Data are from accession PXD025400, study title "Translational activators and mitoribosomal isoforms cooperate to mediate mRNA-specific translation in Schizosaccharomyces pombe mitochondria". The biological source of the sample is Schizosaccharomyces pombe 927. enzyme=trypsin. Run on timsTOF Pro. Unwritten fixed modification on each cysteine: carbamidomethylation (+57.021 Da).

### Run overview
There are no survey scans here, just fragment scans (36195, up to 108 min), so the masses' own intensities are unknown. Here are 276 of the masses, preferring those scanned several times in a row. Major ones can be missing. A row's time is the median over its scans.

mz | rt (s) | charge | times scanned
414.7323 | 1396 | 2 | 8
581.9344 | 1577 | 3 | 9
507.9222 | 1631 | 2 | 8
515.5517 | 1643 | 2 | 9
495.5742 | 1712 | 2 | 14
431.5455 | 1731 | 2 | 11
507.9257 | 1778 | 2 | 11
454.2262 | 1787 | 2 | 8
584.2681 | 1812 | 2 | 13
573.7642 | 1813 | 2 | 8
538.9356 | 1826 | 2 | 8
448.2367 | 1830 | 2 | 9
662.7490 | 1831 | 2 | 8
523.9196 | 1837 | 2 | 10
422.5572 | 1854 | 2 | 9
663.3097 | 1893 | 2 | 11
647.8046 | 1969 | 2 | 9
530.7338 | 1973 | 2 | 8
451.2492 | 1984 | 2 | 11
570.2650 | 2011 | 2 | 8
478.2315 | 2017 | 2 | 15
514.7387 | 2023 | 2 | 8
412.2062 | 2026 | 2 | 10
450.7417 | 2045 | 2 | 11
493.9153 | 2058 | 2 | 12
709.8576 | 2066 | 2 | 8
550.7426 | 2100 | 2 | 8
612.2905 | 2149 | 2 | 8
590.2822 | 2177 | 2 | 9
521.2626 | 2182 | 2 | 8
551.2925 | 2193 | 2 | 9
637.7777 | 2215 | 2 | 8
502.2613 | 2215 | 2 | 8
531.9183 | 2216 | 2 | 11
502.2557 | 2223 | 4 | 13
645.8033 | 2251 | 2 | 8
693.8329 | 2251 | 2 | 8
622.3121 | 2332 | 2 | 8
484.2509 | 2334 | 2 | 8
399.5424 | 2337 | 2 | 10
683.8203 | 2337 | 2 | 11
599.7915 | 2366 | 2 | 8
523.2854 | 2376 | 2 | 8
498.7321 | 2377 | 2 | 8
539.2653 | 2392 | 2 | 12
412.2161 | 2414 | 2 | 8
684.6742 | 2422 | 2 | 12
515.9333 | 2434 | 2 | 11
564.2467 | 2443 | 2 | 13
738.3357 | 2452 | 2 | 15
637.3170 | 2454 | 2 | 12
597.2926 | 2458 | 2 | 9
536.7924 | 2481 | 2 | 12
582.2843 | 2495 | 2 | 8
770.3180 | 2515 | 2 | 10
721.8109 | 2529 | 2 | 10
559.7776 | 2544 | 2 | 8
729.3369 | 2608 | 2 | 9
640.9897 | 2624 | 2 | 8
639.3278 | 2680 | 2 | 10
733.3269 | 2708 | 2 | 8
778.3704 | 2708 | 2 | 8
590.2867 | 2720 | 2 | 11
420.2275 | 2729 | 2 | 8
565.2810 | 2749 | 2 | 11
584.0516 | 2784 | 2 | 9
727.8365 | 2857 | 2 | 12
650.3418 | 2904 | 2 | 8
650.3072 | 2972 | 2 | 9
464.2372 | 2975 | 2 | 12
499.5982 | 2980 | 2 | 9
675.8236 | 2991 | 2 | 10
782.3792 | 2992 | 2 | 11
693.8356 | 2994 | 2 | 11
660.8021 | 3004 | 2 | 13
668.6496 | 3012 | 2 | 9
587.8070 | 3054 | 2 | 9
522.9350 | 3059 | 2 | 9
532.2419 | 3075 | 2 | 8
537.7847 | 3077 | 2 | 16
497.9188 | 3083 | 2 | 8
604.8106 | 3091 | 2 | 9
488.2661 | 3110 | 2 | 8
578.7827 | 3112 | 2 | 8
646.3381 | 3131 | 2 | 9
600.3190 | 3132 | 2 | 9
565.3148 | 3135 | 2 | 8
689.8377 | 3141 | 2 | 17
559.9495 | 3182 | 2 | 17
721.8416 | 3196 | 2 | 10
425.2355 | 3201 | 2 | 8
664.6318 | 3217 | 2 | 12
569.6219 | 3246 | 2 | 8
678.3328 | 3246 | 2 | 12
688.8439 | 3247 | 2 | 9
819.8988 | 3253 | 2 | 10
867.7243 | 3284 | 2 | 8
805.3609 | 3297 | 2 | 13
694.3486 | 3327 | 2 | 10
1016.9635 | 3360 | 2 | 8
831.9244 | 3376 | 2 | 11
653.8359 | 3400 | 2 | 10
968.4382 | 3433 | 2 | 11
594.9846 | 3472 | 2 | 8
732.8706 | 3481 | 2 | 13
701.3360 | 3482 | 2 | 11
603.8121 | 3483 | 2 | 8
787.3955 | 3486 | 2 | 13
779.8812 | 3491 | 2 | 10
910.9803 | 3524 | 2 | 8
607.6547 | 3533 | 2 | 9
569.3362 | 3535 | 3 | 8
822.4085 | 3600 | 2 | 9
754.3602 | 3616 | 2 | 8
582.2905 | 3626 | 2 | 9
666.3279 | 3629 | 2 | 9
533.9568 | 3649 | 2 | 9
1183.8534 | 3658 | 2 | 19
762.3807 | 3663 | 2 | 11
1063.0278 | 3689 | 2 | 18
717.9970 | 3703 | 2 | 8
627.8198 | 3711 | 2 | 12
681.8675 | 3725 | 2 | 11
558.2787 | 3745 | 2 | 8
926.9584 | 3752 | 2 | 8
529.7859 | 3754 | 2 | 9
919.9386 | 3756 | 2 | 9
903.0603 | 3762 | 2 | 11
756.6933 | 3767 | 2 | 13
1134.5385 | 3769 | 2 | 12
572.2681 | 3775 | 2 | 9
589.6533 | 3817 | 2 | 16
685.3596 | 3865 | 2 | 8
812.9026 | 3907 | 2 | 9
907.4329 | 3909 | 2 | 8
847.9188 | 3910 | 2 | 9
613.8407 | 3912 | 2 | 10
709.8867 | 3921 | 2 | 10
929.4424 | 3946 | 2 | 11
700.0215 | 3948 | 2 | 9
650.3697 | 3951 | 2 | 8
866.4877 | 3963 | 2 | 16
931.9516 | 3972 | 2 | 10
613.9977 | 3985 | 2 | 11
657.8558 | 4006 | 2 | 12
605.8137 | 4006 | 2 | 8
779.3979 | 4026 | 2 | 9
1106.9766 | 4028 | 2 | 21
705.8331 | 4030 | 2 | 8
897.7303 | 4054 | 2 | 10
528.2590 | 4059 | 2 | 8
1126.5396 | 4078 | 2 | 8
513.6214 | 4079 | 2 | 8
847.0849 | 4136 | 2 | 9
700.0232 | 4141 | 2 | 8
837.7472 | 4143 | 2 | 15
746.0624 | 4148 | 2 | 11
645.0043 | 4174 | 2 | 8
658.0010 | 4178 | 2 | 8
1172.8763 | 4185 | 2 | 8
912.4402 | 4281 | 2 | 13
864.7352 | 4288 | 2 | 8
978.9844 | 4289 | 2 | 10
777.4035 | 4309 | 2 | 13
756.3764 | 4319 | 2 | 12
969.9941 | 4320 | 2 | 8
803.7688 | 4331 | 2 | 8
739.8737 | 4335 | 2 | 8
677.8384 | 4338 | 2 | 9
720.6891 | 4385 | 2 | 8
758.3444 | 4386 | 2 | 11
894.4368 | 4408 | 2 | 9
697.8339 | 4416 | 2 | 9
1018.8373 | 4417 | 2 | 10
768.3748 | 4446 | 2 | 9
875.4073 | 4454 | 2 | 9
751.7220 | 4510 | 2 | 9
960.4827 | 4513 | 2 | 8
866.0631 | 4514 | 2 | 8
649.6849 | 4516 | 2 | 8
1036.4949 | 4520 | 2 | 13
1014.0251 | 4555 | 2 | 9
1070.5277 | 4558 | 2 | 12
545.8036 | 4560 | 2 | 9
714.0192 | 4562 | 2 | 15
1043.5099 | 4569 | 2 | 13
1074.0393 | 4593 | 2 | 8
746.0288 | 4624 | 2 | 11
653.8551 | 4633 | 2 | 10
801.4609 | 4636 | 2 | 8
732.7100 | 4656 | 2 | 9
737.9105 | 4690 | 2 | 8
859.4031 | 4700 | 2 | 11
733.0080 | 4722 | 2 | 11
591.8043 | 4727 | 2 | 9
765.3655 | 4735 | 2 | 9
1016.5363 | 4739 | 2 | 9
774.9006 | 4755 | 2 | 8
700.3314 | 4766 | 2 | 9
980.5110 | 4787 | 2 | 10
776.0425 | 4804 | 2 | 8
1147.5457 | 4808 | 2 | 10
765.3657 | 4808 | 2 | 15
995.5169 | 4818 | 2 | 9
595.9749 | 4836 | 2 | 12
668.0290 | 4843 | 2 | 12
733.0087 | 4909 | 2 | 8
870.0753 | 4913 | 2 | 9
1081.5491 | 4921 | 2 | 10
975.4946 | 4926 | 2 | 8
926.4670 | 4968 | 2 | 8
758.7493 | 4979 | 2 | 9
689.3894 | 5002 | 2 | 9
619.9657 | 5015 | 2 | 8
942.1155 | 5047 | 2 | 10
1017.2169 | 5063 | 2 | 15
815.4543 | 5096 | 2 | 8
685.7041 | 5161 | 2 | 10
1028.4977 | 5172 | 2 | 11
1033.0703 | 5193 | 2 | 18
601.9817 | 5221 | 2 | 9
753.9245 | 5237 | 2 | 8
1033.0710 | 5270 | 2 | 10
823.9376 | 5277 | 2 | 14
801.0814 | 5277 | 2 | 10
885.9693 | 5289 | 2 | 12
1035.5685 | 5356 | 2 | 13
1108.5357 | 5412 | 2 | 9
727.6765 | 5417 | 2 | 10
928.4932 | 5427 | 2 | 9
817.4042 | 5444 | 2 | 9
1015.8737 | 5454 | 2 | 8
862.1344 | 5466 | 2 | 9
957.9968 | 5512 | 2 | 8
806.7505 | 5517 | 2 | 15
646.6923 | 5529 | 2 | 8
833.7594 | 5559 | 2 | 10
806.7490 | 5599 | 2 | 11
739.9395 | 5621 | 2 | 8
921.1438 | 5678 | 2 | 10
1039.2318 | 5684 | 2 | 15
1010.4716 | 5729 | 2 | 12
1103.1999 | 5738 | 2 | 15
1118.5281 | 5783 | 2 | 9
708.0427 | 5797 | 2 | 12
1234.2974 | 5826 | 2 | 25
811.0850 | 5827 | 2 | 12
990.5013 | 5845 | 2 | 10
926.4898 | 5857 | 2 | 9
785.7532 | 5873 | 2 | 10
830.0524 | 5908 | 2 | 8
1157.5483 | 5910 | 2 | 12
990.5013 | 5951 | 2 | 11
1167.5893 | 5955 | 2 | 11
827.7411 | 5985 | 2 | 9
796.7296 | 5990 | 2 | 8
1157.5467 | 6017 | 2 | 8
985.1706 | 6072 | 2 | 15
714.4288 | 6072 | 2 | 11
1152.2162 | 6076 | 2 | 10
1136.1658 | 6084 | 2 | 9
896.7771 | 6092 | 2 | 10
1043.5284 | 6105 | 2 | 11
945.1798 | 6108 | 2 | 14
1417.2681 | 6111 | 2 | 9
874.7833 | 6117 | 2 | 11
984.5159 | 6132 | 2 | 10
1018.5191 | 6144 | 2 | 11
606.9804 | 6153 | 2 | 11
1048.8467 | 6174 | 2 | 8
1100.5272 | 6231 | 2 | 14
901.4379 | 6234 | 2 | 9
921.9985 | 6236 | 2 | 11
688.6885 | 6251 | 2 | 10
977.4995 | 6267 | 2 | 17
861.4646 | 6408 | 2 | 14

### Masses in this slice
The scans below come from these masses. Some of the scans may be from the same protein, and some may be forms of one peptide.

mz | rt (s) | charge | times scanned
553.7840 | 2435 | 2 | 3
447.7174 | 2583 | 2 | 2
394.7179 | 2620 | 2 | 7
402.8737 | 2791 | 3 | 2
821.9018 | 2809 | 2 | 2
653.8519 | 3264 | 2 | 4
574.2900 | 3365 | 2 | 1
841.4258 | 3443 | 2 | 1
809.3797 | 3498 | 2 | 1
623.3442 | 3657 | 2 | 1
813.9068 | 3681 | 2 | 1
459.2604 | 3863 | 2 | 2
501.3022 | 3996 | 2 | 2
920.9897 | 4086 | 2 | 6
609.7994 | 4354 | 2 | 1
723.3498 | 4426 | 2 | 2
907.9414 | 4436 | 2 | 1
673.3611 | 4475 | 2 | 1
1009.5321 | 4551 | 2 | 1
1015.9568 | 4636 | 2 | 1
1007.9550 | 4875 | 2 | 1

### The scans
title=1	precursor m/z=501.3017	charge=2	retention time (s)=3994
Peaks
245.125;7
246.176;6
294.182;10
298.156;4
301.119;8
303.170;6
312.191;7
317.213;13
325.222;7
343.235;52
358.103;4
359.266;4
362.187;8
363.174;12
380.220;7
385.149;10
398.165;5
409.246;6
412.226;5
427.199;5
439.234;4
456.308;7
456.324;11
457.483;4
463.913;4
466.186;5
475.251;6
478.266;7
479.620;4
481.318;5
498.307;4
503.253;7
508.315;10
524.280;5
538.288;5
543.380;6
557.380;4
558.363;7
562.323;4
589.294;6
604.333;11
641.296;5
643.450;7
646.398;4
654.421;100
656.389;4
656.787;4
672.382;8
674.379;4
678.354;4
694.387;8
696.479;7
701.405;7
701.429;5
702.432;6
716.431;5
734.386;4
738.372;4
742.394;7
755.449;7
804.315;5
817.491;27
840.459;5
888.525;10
Peak annotations:
y3 +PVK: 343.235
y4 +L: 456.324
y6 +PT: 654.421
y7 +Y: 817.491
y7²⁺: 409.246
y8 +A: 888.525
PTL-H2O internal: 294.182
PTL internal: 312.191
PTLPV internal: 508.315
Assignment: LAYPTLPVK [high]

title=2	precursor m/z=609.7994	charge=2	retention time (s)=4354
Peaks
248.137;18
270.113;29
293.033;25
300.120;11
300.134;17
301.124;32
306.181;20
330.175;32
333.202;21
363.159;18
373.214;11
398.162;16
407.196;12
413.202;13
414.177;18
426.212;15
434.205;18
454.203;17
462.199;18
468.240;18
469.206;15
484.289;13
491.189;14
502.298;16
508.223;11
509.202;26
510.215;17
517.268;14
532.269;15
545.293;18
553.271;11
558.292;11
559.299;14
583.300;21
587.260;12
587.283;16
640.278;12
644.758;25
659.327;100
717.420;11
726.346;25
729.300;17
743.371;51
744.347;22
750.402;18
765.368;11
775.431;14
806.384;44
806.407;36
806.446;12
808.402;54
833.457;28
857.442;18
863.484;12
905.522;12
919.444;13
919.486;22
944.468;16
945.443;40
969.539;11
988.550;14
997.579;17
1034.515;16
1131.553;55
Peak annotations:
y4: 545.293
y5 +N: 659.327
y6 +F: 806.407
y7 +L: 919.486
y8 +D: 1034.515
y9 +P: 1131.553
b3 +SPD: 300.120
b4 +L: 413.202
PDLFN internal: 587.283
Assignment: SPDLFNCLPR [high]

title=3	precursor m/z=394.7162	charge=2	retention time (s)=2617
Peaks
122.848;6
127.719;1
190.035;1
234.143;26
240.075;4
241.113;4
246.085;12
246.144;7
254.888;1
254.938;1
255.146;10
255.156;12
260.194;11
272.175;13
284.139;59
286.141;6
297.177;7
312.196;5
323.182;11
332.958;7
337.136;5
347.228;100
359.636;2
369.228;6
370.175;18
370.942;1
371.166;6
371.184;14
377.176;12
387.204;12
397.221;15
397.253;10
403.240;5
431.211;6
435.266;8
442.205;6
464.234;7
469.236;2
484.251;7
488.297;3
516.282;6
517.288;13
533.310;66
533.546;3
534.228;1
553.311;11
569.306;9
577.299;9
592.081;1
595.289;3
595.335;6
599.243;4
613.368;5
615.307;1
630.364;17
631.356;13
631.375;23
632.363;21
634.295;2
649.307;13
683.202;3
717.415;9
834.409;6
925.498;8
Peak annotations:
y2 +SK: 234.143
y3 +L: 347.228
y4 +W: 533.310
y5 +P: 630.364
b4: 442.205
y4-NH3: 516.282
WLS internal: 387.204
PWL internal: 397.221
SPWL internal: 484.251
Assignment: ASPWLSK [fairly high]

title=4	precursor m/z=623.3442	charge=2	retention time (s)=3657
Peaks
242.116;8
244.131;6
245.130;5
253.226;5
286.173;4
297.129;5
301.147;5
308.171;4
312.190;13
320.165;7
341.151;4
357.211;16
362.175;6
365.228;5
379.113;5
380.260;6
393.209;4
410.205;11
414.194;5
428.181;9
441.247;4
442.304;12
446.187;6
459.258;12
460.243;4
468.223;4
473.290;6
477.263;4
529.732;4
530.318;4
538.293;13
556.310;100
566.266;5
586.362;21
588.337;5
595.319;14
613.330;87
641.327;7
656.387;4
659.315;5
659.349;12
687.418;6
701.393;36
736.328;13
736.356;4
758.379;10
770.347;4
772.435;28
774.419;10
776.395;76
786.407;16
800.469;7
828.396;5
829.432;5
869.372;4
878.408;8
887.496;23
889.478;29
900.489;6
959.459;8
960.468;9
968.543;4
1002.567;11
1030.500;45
Peak annotations:
y5: 459.258
y6 +P: 556.310
y7 +G: 613.330
y8 +Y: 776.395
y9 +L: 889.478
y10 +L: 1002.567
b3 +SGV: 244.131
b4 +L: 357.211
y5-H2O: 441.247
y6-H2O: 538.293
y7-H2O: 595.319
y8-H2O: 758.379
PPGTG internal: 410.205
Assignment: SGVLLYGPPGTGK [high]

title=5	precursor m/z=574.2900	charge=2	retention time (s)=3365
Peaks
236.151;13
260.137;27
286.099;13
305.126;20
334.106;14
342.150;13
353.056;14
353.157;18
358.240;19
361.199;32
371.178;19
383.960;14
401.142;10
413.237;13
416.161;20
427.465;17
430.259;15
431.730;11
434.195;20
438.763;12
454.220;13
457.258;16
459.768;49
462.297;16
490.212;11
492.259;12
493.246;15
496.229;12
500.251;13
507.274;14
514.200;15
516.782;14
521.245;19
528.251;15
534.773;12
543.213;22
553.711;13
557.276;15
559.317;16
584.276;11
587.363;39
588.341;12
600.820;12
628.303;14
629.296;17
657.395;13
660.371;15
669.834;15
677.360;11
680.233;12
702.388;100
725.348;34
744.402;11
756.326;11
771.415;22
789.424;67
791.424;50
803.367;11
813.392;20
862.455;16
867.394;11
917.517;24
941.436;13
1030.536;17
Peak annotations:
y2 +WR: 361.199
y4 +LI: 587.363
y5 +D: 702.388
y6 +S: 789.424
y7 +K: 917.517
y8²⁺ +D: 516.782
y3-NH3: 457.258
y6-H2O: 771.415
b5-H2O: 543.213
Assignment: DDKSDLIWR [high]

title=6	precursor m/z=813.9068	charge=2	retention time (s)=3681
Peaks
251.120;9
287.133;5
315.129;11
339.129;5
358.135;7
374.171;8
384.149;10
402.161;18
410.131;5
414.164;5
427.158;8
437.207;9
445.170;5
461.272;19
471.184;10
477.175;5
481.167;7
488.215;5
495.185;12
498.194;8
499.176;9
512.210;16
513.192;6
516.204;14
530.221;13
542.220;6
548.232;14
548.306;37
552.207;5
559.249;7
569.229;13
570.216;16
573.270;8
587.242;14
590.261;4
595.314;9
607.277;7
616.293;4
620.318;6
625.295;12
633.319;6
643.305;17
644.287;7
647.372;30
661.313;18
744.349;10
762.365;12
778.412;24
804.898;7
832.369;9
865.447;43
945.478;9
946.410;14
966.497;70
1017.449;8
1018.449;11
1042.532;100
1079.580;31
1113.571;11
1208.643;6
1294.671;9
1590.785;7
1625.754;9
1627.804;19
Peak annotations:
y4: 461.272
y5 +S: 548.306
y6 +V: 647.372
y7 +M: 778.412
y8 +S: 865.447
y9 +T: 966.497
y10 +L: 1079.580
y12 +SQ: 1294.671
b6: 548.232
b7 +L: 661.313
b8 +T: 762.365
y11-H2O²⁺: 595.314
b4-H2O: 315.129
b5-H2O: 402.161
b6-H2O: 530.221
b7-H2O: 643.305
b7-NH3: 644.287
b8-H2O: 744.349
b9-NH3: 832.369
a7: 633.319
precursor-H2O²⁺: 804.898
Assignment: SGSTSQLTSMVSSVQK [high]

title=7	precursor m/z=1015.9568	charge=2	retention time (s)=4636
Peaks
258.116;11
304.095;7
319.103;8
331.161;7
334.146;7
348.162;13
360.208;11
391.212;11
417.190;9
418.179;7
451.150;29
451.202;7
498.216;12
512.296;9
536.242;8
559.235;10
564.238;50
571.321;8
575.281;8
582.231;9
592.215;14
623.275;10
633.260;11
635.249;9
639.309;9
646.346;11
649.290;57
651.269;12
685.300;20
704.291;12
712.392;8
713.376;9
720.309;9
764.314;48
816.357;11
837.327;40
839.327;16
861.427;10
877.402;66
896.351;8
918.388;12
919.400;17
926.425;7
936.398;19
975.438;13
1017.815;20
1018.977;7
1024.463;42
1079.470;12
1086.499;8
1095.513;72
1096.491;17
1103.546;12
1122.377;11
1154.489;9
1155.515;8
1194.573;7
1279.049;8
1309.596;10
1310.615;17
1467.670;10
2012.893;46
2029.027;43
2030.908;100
Peak annotations:
y7: 649.290
y8 +D: 764.314
y9 +L: 877.402
y10 +F: 1024.463
y11 +A: 1095.513
y12 +V: 1194.573
y13 +D: 1309.596
y15 +SA: 1467.670
b4: 451.150
b5 +L: 564.238
b6 +S: 651.269
b8 +AD: 837.327
b9 +V: 936.398
b11 +AF: 1154.489
b3-H2O: 304.095
b6-H2O: 633.260
b7-H2O: 704.291
b9-H2O: 918.388
a5: 536.242
precursor: 2030.908
Assignment: M[Oxidation]SSELSADVAFLDSGDSAGR [high]

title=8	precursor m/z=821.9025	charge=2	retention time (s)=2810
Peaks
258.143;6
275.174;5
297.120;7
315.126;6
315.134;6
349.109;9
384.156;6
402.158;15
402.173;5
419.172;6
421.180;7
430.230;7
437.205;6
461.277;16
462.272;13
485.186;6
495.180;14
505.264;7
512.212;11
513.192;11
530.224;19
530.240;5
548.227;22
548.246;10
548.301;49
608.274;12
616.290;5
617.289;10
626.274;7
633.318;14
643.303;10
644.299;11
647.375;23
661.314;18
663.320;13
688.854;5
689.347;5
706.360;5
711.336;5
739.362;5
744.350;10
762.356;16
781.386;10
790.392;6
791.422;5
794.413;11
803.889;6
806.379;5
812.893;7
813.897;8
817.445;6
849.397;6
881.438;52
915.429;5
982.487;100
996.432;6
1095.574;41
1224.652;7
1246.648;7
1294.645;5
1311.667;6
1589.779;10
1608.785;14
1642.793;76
Relative to scan 6, this peptide measures about 15.99 Da heavier. Shared peaks include that scan's b6, b7, b8, y4, y5 and y6. Moved by the same mass: that scan's y7 to 794.413, y8 to 881.438, y9 to 982.487, y10 to 1095.574.
Peak annotations:
y2 +QK: 275.174
y4 +SV: 461.277
y5 +S: 548.301
y6 +V: 647.375
y7 +M[Oxidation]: 794.413
y8 +S: 881.438
y9 +T: 982.487
y10 +L: 1095.574
y13²⁺ +TSQ: 706.360
b6: 548.227
b7 +L: 661.314
b8 +T: 762.356
b9 +S: 849.397
b10 +M[Oxidation]: 996.432
y2-NH3: 258.143
y8-CH4SO: 817.445
b4-H2O: 315.126
b5-H2O: 402.158
b6-H2O: 530.224
b7-H2O: 643.303
b7-NH3: 644.299
b8-H2O: 744.350
a7: 633.318
precursor-H2O²⁺: 812.893
precursor: 1642.793
TSQL internal: 430.230
Assignment: SGSTSQLTSM[Oxidation]VSSVQK [high]

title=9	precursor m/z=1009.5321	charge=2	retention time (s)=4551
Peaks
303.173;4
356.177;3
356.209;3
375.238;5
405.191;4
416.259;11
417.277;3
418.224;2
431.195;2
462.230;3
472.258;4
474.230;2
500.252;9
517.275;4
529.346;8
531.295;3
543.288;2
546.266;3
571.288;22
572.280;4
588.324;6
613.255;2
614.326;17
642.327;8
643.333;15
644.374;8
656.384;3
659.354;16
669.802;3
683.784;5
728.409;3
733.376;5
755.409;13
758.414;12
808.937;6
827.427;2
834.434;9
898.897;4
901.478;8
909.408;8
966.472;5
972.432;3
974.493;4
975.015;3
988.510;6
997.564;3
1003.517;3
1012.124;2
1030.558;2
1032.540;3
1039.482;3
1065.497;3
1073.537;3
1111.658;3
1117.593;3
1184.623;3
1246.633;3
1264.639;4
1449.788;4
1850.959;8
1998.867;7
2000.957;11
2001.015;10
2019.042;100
Peak annotations:
y4: 462.230
y7 +GTL: 733.376
y8 +T: 834.434
y10 +PV: 1030.558
y11 +S: 1117.593
y12 +E: 1246.633
b5: 531.295
b6 +Q: 659.354
b8 +IE: 901.478
b9 +S: 988.510
b11 +PV: 1184.623
b6-NH3: 642.327
b7-NH3: 755.409
Assignment: IAAFQQIESPVTGTLNSNK [fairly high]

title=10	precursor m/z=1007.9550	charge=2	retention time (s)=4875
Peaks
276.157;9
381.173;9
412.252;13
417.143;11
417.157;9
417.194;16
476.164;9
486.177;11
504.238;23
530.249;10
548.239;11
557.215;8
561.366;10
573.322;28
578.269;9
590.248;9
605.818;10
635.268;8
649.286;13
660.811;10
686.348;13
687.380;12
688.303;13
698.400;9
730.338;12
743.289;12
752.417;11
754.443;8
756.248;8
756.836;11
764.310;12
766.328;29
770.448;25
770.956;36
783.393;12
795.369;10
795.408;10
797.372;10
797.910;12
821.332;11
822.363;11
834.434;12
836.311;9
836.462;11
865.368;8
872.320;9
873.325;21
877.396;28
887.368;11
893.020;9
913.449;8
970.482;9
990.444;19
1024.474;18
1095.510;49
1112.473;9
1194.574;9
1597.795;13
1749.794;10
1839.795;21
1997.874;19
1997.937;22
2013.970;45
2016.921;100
Compared with scan 7, this peptide measures about 16.00 Da lighter. Shared peaks include scan 7's y7, y8, y9, y10, y11 and y12. Shifted by that mass: scan 7's b5 to 548.239, b6 to 635.268, b8 to 821.332.
Peak annotations:
y7: 649.286
y8 +D: 764.310
y9 +L: 877.396
y10 +F: 1024.474
y11 +A: 1095.510
y12 +V: 1194.574
b5: 548.239
b6 +S: 635.268
b8 +AD: 821.332
b4-H2O: 417.143
b7-H2O: 688.303
Assignment: MSSELSADVAFLDSGDSAGR [fairly high]

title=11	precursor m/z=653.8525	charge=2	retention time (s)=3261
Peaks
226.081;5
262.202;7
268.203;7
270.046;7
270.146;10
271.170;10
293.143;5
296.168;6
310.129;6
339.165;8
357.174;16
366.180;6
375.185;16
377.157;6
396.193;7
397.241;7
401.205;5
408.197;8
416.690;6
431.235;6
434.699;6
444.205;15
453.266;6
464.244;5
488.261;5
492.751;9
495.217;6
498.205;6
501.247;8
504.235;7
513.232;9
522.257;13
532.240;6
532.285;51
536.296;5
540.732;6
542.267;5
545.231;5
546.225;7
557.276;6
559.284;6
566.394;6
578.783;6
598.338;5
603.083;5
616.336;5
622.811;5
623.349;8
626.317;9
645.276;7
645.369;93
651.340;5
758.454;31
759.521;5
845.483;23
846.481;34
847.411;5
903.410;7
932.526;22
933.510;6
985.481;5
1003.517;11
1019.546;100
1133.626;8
Peak annotations:
y3 +QQR: 431.235
y4 +T: 532.285
y5 +L: 645.369
y6 +I: 758.454
y7 +S: 845.483
y8 +S: 932.526
y9 +S: 1019.546
b4: 375.185
b3-H2O: 270.146
b4-H2O: 357.174
b5-H2O: 444.205
Assignment: SSISSSILTQQR [high]

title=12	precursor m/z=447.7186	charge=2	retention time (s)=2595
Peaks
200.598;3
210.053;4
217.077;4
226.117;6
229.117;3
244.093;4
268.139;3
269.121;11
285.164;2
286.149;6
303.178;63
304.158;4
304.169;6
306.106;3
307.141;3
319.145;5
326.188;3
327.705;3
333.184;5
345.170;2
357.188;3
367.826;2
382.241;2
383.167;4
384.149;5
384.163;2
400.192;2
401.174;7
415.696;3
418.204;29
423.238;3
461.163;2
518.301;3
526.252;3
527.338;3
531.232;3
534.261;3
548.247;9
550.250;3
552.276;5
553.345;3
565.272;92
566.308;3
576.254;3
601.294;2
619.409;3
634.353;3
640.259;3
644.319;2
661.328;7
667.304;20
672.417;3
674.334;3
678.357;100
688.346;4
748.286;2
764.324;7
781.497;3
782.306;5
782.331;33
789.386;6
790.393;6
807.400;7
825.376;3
Peak annotations:
y2 +QR: 303.178
y3 +D: 418.204
y4 +F: 565.272
y5 +L: 678.357
y6 +E: 807.400
y2-H2O: 285.164
y2-NH3: 286.149
y3-H2O: 400.192
y3-NH3: 401.174
y4-NH3: 548.247
y5-NH3: 661.328
y6-H2O: 789.386
DQ internal: 244.093
y6-H2O M+1: 790.393
Assignment: SELFDQR [high]

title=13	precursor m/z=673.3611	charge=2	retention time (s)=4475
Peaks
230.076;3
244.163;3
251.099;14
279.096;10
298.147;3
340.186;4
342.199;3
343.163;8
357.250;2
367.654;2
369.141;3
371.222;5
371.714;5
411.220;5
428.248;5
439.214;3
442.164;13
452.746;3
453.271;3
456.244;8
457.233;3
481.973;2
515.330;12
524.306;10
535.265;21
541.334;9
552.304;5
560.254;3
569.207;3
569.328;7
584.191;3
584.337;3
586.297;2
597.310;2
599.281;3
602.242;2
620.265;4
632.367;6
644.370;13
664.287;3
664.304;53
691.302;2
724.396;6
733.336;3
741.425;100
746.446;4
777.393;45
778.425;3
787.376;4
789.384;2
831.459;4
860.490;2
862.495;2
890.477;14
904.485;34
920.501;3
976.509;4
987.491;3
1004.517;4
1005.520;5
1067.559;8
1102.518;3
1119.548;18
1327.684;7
Peak annotations:
y4: 535.265
y5 +E: 664.304
y6 +L: 777.393
y7 +L: 890.477
y8 +N: 1004.517
y9 +D: 1119.548
b3 +LID: 342.199
b4 +N: 456.244
b5 +L: 569.328
y8-NH3: 987.491
y9-NH3: 1102.518
b4-NH3: 439.214
b5-NH3: 552.304
a4: 428.248
a5: 541.334
IDN internal: 343.163
y8 M+1: 1005.520
Assignment: LIDNLLETCVR [high]

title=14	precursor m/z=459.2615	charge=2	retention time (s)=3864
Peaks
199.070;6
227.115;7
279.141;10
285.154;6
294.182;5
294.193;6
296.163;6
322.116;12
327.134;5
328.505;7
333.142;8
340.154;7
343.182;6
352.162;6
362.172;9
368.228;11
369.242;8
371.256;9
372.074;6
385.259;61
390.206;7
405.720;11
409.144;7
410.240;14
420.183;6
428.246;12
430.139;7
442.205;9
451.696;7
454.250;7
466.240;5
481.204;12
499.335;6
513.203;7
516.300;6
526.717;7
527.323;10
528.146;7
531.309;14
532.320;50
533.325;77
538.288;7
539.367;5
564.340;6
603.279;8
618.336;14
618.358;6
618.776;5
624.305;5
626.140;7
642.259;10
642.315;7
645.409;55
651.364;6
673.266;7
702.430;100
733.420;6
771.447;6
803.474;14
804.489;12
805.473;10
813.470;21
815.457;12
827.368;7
Peak annotations:
y3 +PLR: 385.259
y4 +F: 532.320
y5 +L: 645.409
y6 +G: 702.430
y7 +T: 803.474
y3-NH3: 368.228
b2-NH3: 199.070
Assignment: NTGLFPLR [high]

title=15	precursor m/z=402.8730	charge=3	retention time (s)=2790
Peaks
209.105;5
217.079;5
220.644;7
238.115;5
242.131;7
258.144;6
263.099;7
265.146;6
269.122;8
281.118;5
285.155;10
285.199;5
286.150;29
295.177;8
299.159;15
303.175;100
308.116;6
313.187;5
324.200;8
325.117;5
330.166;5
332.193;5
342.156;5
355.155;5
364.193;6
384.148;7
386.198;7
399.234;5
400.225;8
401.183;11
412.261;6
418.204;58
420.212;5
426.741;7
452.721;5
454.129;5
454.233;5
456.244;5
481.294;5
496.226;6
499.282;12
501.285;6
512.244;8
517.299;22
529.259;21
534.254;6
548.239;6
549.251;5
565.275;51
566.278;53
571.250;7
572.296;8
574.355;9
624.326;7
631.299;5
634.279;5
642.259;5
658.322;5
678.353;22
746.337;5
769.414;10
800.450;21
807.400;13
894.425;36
Relative to scan 12, the neutral mass is about 312.17 Da heavier. The peaks in common include scan 12's y2, y3, y4, y5 and y6.
Peak annotations:
y2 +QR: 303.175
y3 +D: 418.204
y4 +F: 565.275
y5 +L: 678.353
y6 +E: 807.400
y7 +S: 894.425
b3 +PSK: 313.187
b4 +S: 400.225
b5 +E: 529.259
b8²⁺ +LFD: 452.721
y2-NH3: 286.150
y3-NH3: 401.183
y4-NH3: 548.239
b3-H2O: 295.177
b5-NH3: 512.244
b6-H2O: 624.326
b7-H2O²⁺: 386.198
SE internal: 217.079
SEL internal: 330.166
Assignment: PSKSELFDQR [high]

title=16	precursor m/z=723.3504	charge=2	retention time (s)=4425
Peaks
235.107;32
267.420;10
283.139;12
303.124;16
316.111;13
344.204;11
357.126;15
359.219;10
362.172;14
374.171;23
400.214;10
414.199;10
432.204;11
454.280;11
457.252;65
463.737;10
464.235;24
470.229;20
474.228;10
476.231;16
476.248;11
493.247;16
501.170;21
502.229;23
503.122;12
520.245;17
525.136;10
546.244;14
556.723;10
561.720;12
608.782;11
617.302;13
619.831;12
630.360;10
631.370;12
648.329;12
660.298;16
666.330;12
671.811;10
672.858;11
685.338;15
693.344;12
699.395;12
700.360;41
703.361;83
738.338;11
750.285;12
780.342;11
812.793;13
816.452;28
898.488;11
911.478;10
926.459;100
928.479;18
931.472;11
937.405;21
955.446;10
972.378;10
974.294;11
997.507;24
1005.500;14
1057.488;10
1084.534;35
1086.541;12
Peak annotations:
y4: 476.231
y7 +GGL: 703.361
y8 +I: 816.452
y9 +D: 931.472
y7-H2O: 685.338
y8-NH3²⁺: 400.214
Assignment: VNWDDIGGLEEAK [fairly high]

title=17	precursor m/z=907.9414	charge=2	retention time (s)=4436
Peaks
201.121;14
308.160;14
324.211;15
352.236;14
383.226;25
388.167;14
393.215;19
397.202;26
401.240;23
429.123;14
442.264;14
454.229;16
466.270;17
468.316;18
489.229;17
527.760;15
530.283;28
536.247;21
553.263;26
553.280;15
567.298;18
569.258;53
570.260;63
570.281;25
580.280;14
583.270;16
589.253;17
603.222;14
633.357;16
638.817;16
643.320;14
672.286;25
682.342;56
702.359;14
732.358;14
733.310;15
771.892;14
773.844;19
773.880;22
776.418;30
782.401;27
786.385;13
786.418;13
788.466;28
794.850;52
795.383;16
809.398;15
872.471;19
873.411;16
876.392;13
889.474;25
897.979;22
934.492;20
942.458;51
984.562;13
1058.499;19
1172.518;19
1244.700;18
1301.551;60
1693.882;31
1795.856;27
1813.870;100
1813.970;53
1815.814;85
Peak annotations:
y3 +YSK: 397.202
y4 +G: 454.229
y5 +D: 569.258
y6 +I: 682.342
y8 +PY: 942.458
y10 +DD: 1172.518
y11 +E: 1301.551
y14²⁺ +SSL: 794.850
b4: 401.240
b8: 873.411
b4-H2O: 383.226
Assignment: IISSLEDDPYIDGYSK [high]

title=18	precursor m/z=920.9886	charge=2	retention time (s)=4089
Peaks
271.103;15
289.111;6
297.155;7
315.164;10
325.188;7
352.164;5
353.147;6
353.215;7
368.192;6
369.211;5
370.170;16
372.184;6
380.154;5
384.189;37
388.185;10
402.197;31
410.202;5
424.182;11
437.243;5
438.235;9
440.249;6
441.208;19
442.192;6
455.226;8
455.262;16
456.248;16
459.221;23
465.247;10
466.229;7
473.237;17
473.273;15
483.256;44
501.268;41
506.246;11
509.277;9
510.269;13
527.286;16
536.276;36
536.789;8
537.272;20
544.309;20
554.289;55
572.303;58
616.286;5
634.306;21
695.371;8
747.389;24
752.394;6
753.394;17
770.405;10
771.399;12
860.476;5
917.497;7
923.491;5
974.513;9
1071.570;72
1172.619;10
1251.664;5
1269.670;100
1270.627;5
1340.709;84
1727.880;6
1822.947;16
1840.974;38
Peak annotations:
y4: 506.246
y5 +Q: 634.306
y6 +L: 747.389
y7 +I: 860.476
y8 +G: 917.497
y9 +G: 974.513
y10 +P: 1071.570
y11 +T: 1172.619
y12 +P: 1269.670
y13 +A: 1340.709
y17: 1727.880
b3 +LSN: 315.164
b4 +S: 402.197
b5 +V: 501.268
b6 +A: 572.303
b8 +PT: 770.405
y5-H2O: 616.286
y10-H2O²⁺: 527.286
y12-H2O: 1251.664
b3-H2O: 297.155
b4-H2O: 384.189
b5-H2O: 483.256
b6-H2O: 554.289
b8-H2O: 752.394
a5: 473.273
a6: 544.309
precursor: 1840.974
PGGI internal: 325.188
VAPT internal: 369.211
SNSV internal: 388.185
PTPGG internal: 410.202
Assignment: LSNSVAPTPGGILQETEK [high]

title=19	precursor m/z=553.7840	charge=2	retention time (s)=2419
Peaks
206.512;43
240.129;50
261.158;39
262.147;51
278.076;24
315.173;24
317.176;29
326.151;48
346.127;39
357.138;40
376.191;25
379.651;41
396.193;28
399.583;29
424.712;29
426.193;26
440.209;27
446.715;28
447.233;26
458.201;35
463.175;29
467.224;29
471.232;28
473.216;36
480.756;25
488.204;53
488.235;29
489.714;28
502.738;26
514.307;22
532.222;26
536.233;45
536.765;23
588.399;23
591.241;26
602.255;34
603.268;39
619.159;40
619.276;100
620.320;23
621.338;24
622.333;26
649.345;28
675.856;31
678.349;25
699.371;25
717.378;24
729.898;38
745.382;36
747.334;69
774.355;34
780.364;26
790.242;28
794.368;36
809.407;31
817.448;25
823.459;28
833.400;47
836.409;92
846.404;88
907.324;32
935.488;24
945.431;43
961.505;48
Peak annotations:
y3 +SNR: 376.191
y5 +QD: 619.276
y6 +Q: 747.334
y7 +V: 846.404
b2 +FL: 261.158
y5-NH3: 602.255
Assignment: FLVQQDSNR [high]

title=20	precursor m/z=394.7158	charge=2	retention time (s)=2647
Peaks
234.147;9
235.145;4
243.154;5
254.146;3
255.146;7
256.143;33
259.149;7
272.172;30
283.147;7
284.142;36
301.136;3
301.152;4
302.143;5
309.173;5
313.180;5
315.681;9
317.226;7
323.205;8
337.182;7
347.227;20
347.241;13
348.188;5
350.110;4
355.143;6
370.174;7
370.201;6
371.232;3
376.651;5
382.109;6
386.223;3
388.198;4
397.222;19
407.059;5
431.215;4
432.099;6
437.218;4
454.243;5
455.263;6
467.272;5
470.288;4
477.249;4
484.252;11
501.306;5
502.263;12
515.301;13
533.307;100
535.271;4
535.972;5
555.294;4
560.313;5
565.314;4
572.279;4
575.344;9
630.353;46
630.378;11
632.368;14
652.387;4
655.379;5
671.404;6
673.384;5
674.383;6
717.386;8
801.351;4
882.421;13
The same precursor as scan 3 and at about the same time. Shared peaks include scan 3's y2, y3, y4 and y5.
Peak annotations:
y2 +SK: 234.147
y3 +L: 347.227
y4 +W: 533.307
y5 +P: 630.353
y5²⁺: 315.681
y6 +S: 717.386
b5: 555.294
y4-H2O: 515.301
PWL internal: 397.222
SPWL internal: 484.252
Assignment: ASPWLSK [high]

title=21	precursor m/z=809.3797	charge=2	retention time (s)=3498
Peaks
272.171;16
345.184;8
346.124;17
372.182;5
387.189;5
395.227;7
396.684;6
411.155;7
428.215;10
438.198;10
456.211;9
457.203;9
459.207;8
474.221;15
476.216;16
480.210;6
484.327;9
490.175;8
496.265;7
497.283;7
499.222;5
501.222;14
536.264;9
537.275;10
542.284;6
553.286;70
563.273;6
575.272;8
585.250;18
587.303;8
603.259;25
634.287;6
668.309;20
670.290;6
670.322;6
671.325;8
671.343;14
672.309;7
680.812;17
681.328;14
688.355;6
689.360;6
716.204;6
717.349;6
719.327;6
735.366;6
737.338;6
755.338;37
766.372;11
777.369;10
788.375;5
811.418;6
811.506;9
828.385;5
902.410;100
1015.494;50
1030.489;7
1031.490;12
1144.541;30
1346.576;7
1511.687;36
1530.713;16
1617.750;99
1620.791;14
Peak annotations:
y2 +PR: 272.171
y4 +SH: 496.265
y5 +G: 553.286
y6 +D: 668.309
y7 +S: 755.338
y8 +F: 902.410
y9 +L: 1015.494
y10 +E: 1144.541
y12²⁺ +SE: 680.812
y13²⁺ +L: 737.338
y14 +G: 1530.713
b5: 474.221
b6 +E: 603.259
b13: 1346.576
y5-NH3: 536.264
y12-NH3²⁺: 672.309
b5-H2O: 456.211
b6-H2O: 585.250
precursor: 1617.750
SEE internal: 346.124
GLSE internal: 387.189
LSEE internal: 459.207
Assignment: SGLSEELFSDGSHPR [high]

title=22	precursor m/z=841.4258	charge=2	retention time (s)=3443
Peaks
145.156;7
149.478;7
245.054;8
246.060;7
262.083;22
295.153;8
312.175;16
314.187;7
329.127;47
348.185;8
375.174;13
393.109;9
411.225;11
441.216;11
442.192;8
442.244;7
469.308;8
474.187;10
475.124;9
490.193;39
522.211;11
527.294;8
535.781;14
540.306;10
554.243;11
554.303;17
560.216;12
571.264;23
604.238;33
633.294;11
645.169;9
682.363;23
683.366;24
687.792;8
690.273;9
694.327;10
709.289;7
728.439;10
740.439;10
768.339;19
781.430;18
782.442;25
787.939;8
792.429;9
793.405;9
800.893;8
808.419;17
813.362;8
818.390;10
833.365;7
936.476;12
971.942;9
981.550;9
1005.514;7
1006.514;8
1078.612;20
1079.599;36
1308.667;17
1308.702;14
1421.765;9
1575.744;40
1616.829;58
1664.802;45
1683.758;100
Peak annotations:
y2 +HR: 312.175
y3 +E: 441.216
y4 +L: 554.303
y5 +Q: 682.363
y6 +V: 781.430
y8 +SL: 981.550
y9 +P: 1078.612
b2 +NM[Oxidation]: 262.083
b3 +I: 375.174
b4 +D: 490.193
b5 +N: 604.238
y2-NH3: 295.153
b9-CH4SO: 936.476
Assignment: NM[Oxidation]IDNPSLVQLEHR [high]

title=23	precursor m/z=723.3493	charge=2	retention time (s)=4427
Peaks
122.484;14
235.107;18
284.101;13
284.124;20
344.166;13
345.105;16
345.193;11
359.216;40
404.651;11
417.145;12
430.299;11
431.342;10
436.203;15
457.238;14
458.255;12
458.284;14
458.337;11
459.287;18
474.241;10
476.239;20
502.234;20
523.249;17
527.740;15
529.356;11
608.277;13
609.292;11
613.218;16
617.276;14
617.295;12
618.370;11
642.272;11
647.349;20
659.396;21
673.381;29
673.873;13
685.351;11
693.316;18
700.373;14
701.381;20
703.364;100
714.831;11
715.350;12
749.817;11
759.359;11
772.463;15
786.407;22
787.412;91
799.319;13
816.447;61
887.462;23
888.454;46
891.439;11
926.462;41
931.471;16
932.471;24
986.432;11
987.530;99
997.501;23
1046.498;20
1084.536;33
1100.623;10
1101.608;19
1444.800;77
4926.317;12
The same precursor as scan 16 and at about the same time. Shared peaks include scan 16's y4, y7, y8 and y9.
Peak annotations:
y4: 476.239
y7 +GGL: 703.364
y8 +I: 816.447
y9 +D: 931.471
y10 +D: 1046.498
y7-H2O: 685.351
y9-H2O²⁺: 457.238
y11-NH3²⁺: 608.277
b5-NH3: 613.218
precursor-NH3²⁺: 714.831
Assignment: VNWDDIGGLEEAK [fairly high]

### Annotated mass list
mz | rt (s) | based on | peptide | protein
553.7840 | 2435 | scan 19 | FLVQQDSNR | nup184
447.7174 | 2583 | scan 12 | SELFDQR | etp1
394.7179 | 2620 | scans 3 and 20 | ASPWLSK | etp1
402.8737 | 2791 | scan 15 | PSKSELFDQR | etp1
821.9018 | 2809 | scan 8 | SGSTSQLTSM[Oxidation]VSSVQK | etp1
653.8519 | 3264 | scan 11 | SSISSSILTQQR | etp1
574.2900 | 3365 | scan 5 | DDKSDLIWR | etp1
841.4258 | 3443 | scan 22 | NM[Oxidation]IDNPSLVQLEHR | etp1
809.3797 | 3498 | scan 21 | SGLSEELFSDGSHPR | etp1
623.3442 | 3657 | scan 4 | SGVLLYGPPGTGK | pex6
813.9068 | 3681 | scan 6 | SGSTSQLTSMVSSVQK | etp1
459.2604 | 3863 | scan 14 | NTGLFPLR | nup184
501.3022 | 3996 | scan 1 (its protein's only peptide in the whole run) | LAYPTLPVK | mrpl24 (rests on one peptide)
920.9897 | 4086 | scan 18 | LSNSVAPTPGGILQETEK | etp1
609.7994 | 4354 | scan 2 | SPDLFNCLPR | nup184
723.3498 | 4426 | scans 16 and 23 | VNWDDIGGLEEAK | pex6
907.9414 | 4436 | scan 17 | IISSLEDDPYIDGYSK | nup184
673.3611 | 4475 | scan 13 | LIDNLLETCVR | SPAC3G9.11c
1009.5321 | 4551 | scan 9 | IAAFQQIESPVTGTLNSNK | nup184
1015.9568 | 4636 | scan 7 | M[Oxidation]SSELSADVAFLDSGDSAGR | SPAC3G9.11c
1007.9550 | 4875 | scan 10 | MSSELSADVAFLDSGDSAGR | SPAC3G9.11c

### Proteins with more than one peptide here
- Scans 2, 9, 14, 17 and 19: 5 peptides of Nucleoporin nup184 (nup184, Q9P7M8). These scans cover residues 35-53, 387-402, 806-814, 881-890 and 1145-1152 of its 1564 residues.
- Scans 3, 5, 6, 8, 11, 12, 15, 18, 20, 21 and 22: 9 peptides of Heme A synthase-mitochondrial ferredoxin fusion protein (etp1, Q10361). These scans cover residues 75-92, 205-211, 233-247, 286-301, 348-357, 362-384 and 486-497 of its 616 residues.
- Scans 4, 16 and 23: 2 peptides of Peroxisomal ATPase pex6 (pex6, O13764). These scans cover residues 652-664 and 689-701 of its 948 residues.
- Scans 7, 10 and 13: 2 peptides of Putative pyruvate decarboxylase C3G9.11c (SPAC3G9.11c, O42873). These scans cover residues 132-162 of its 570 residues.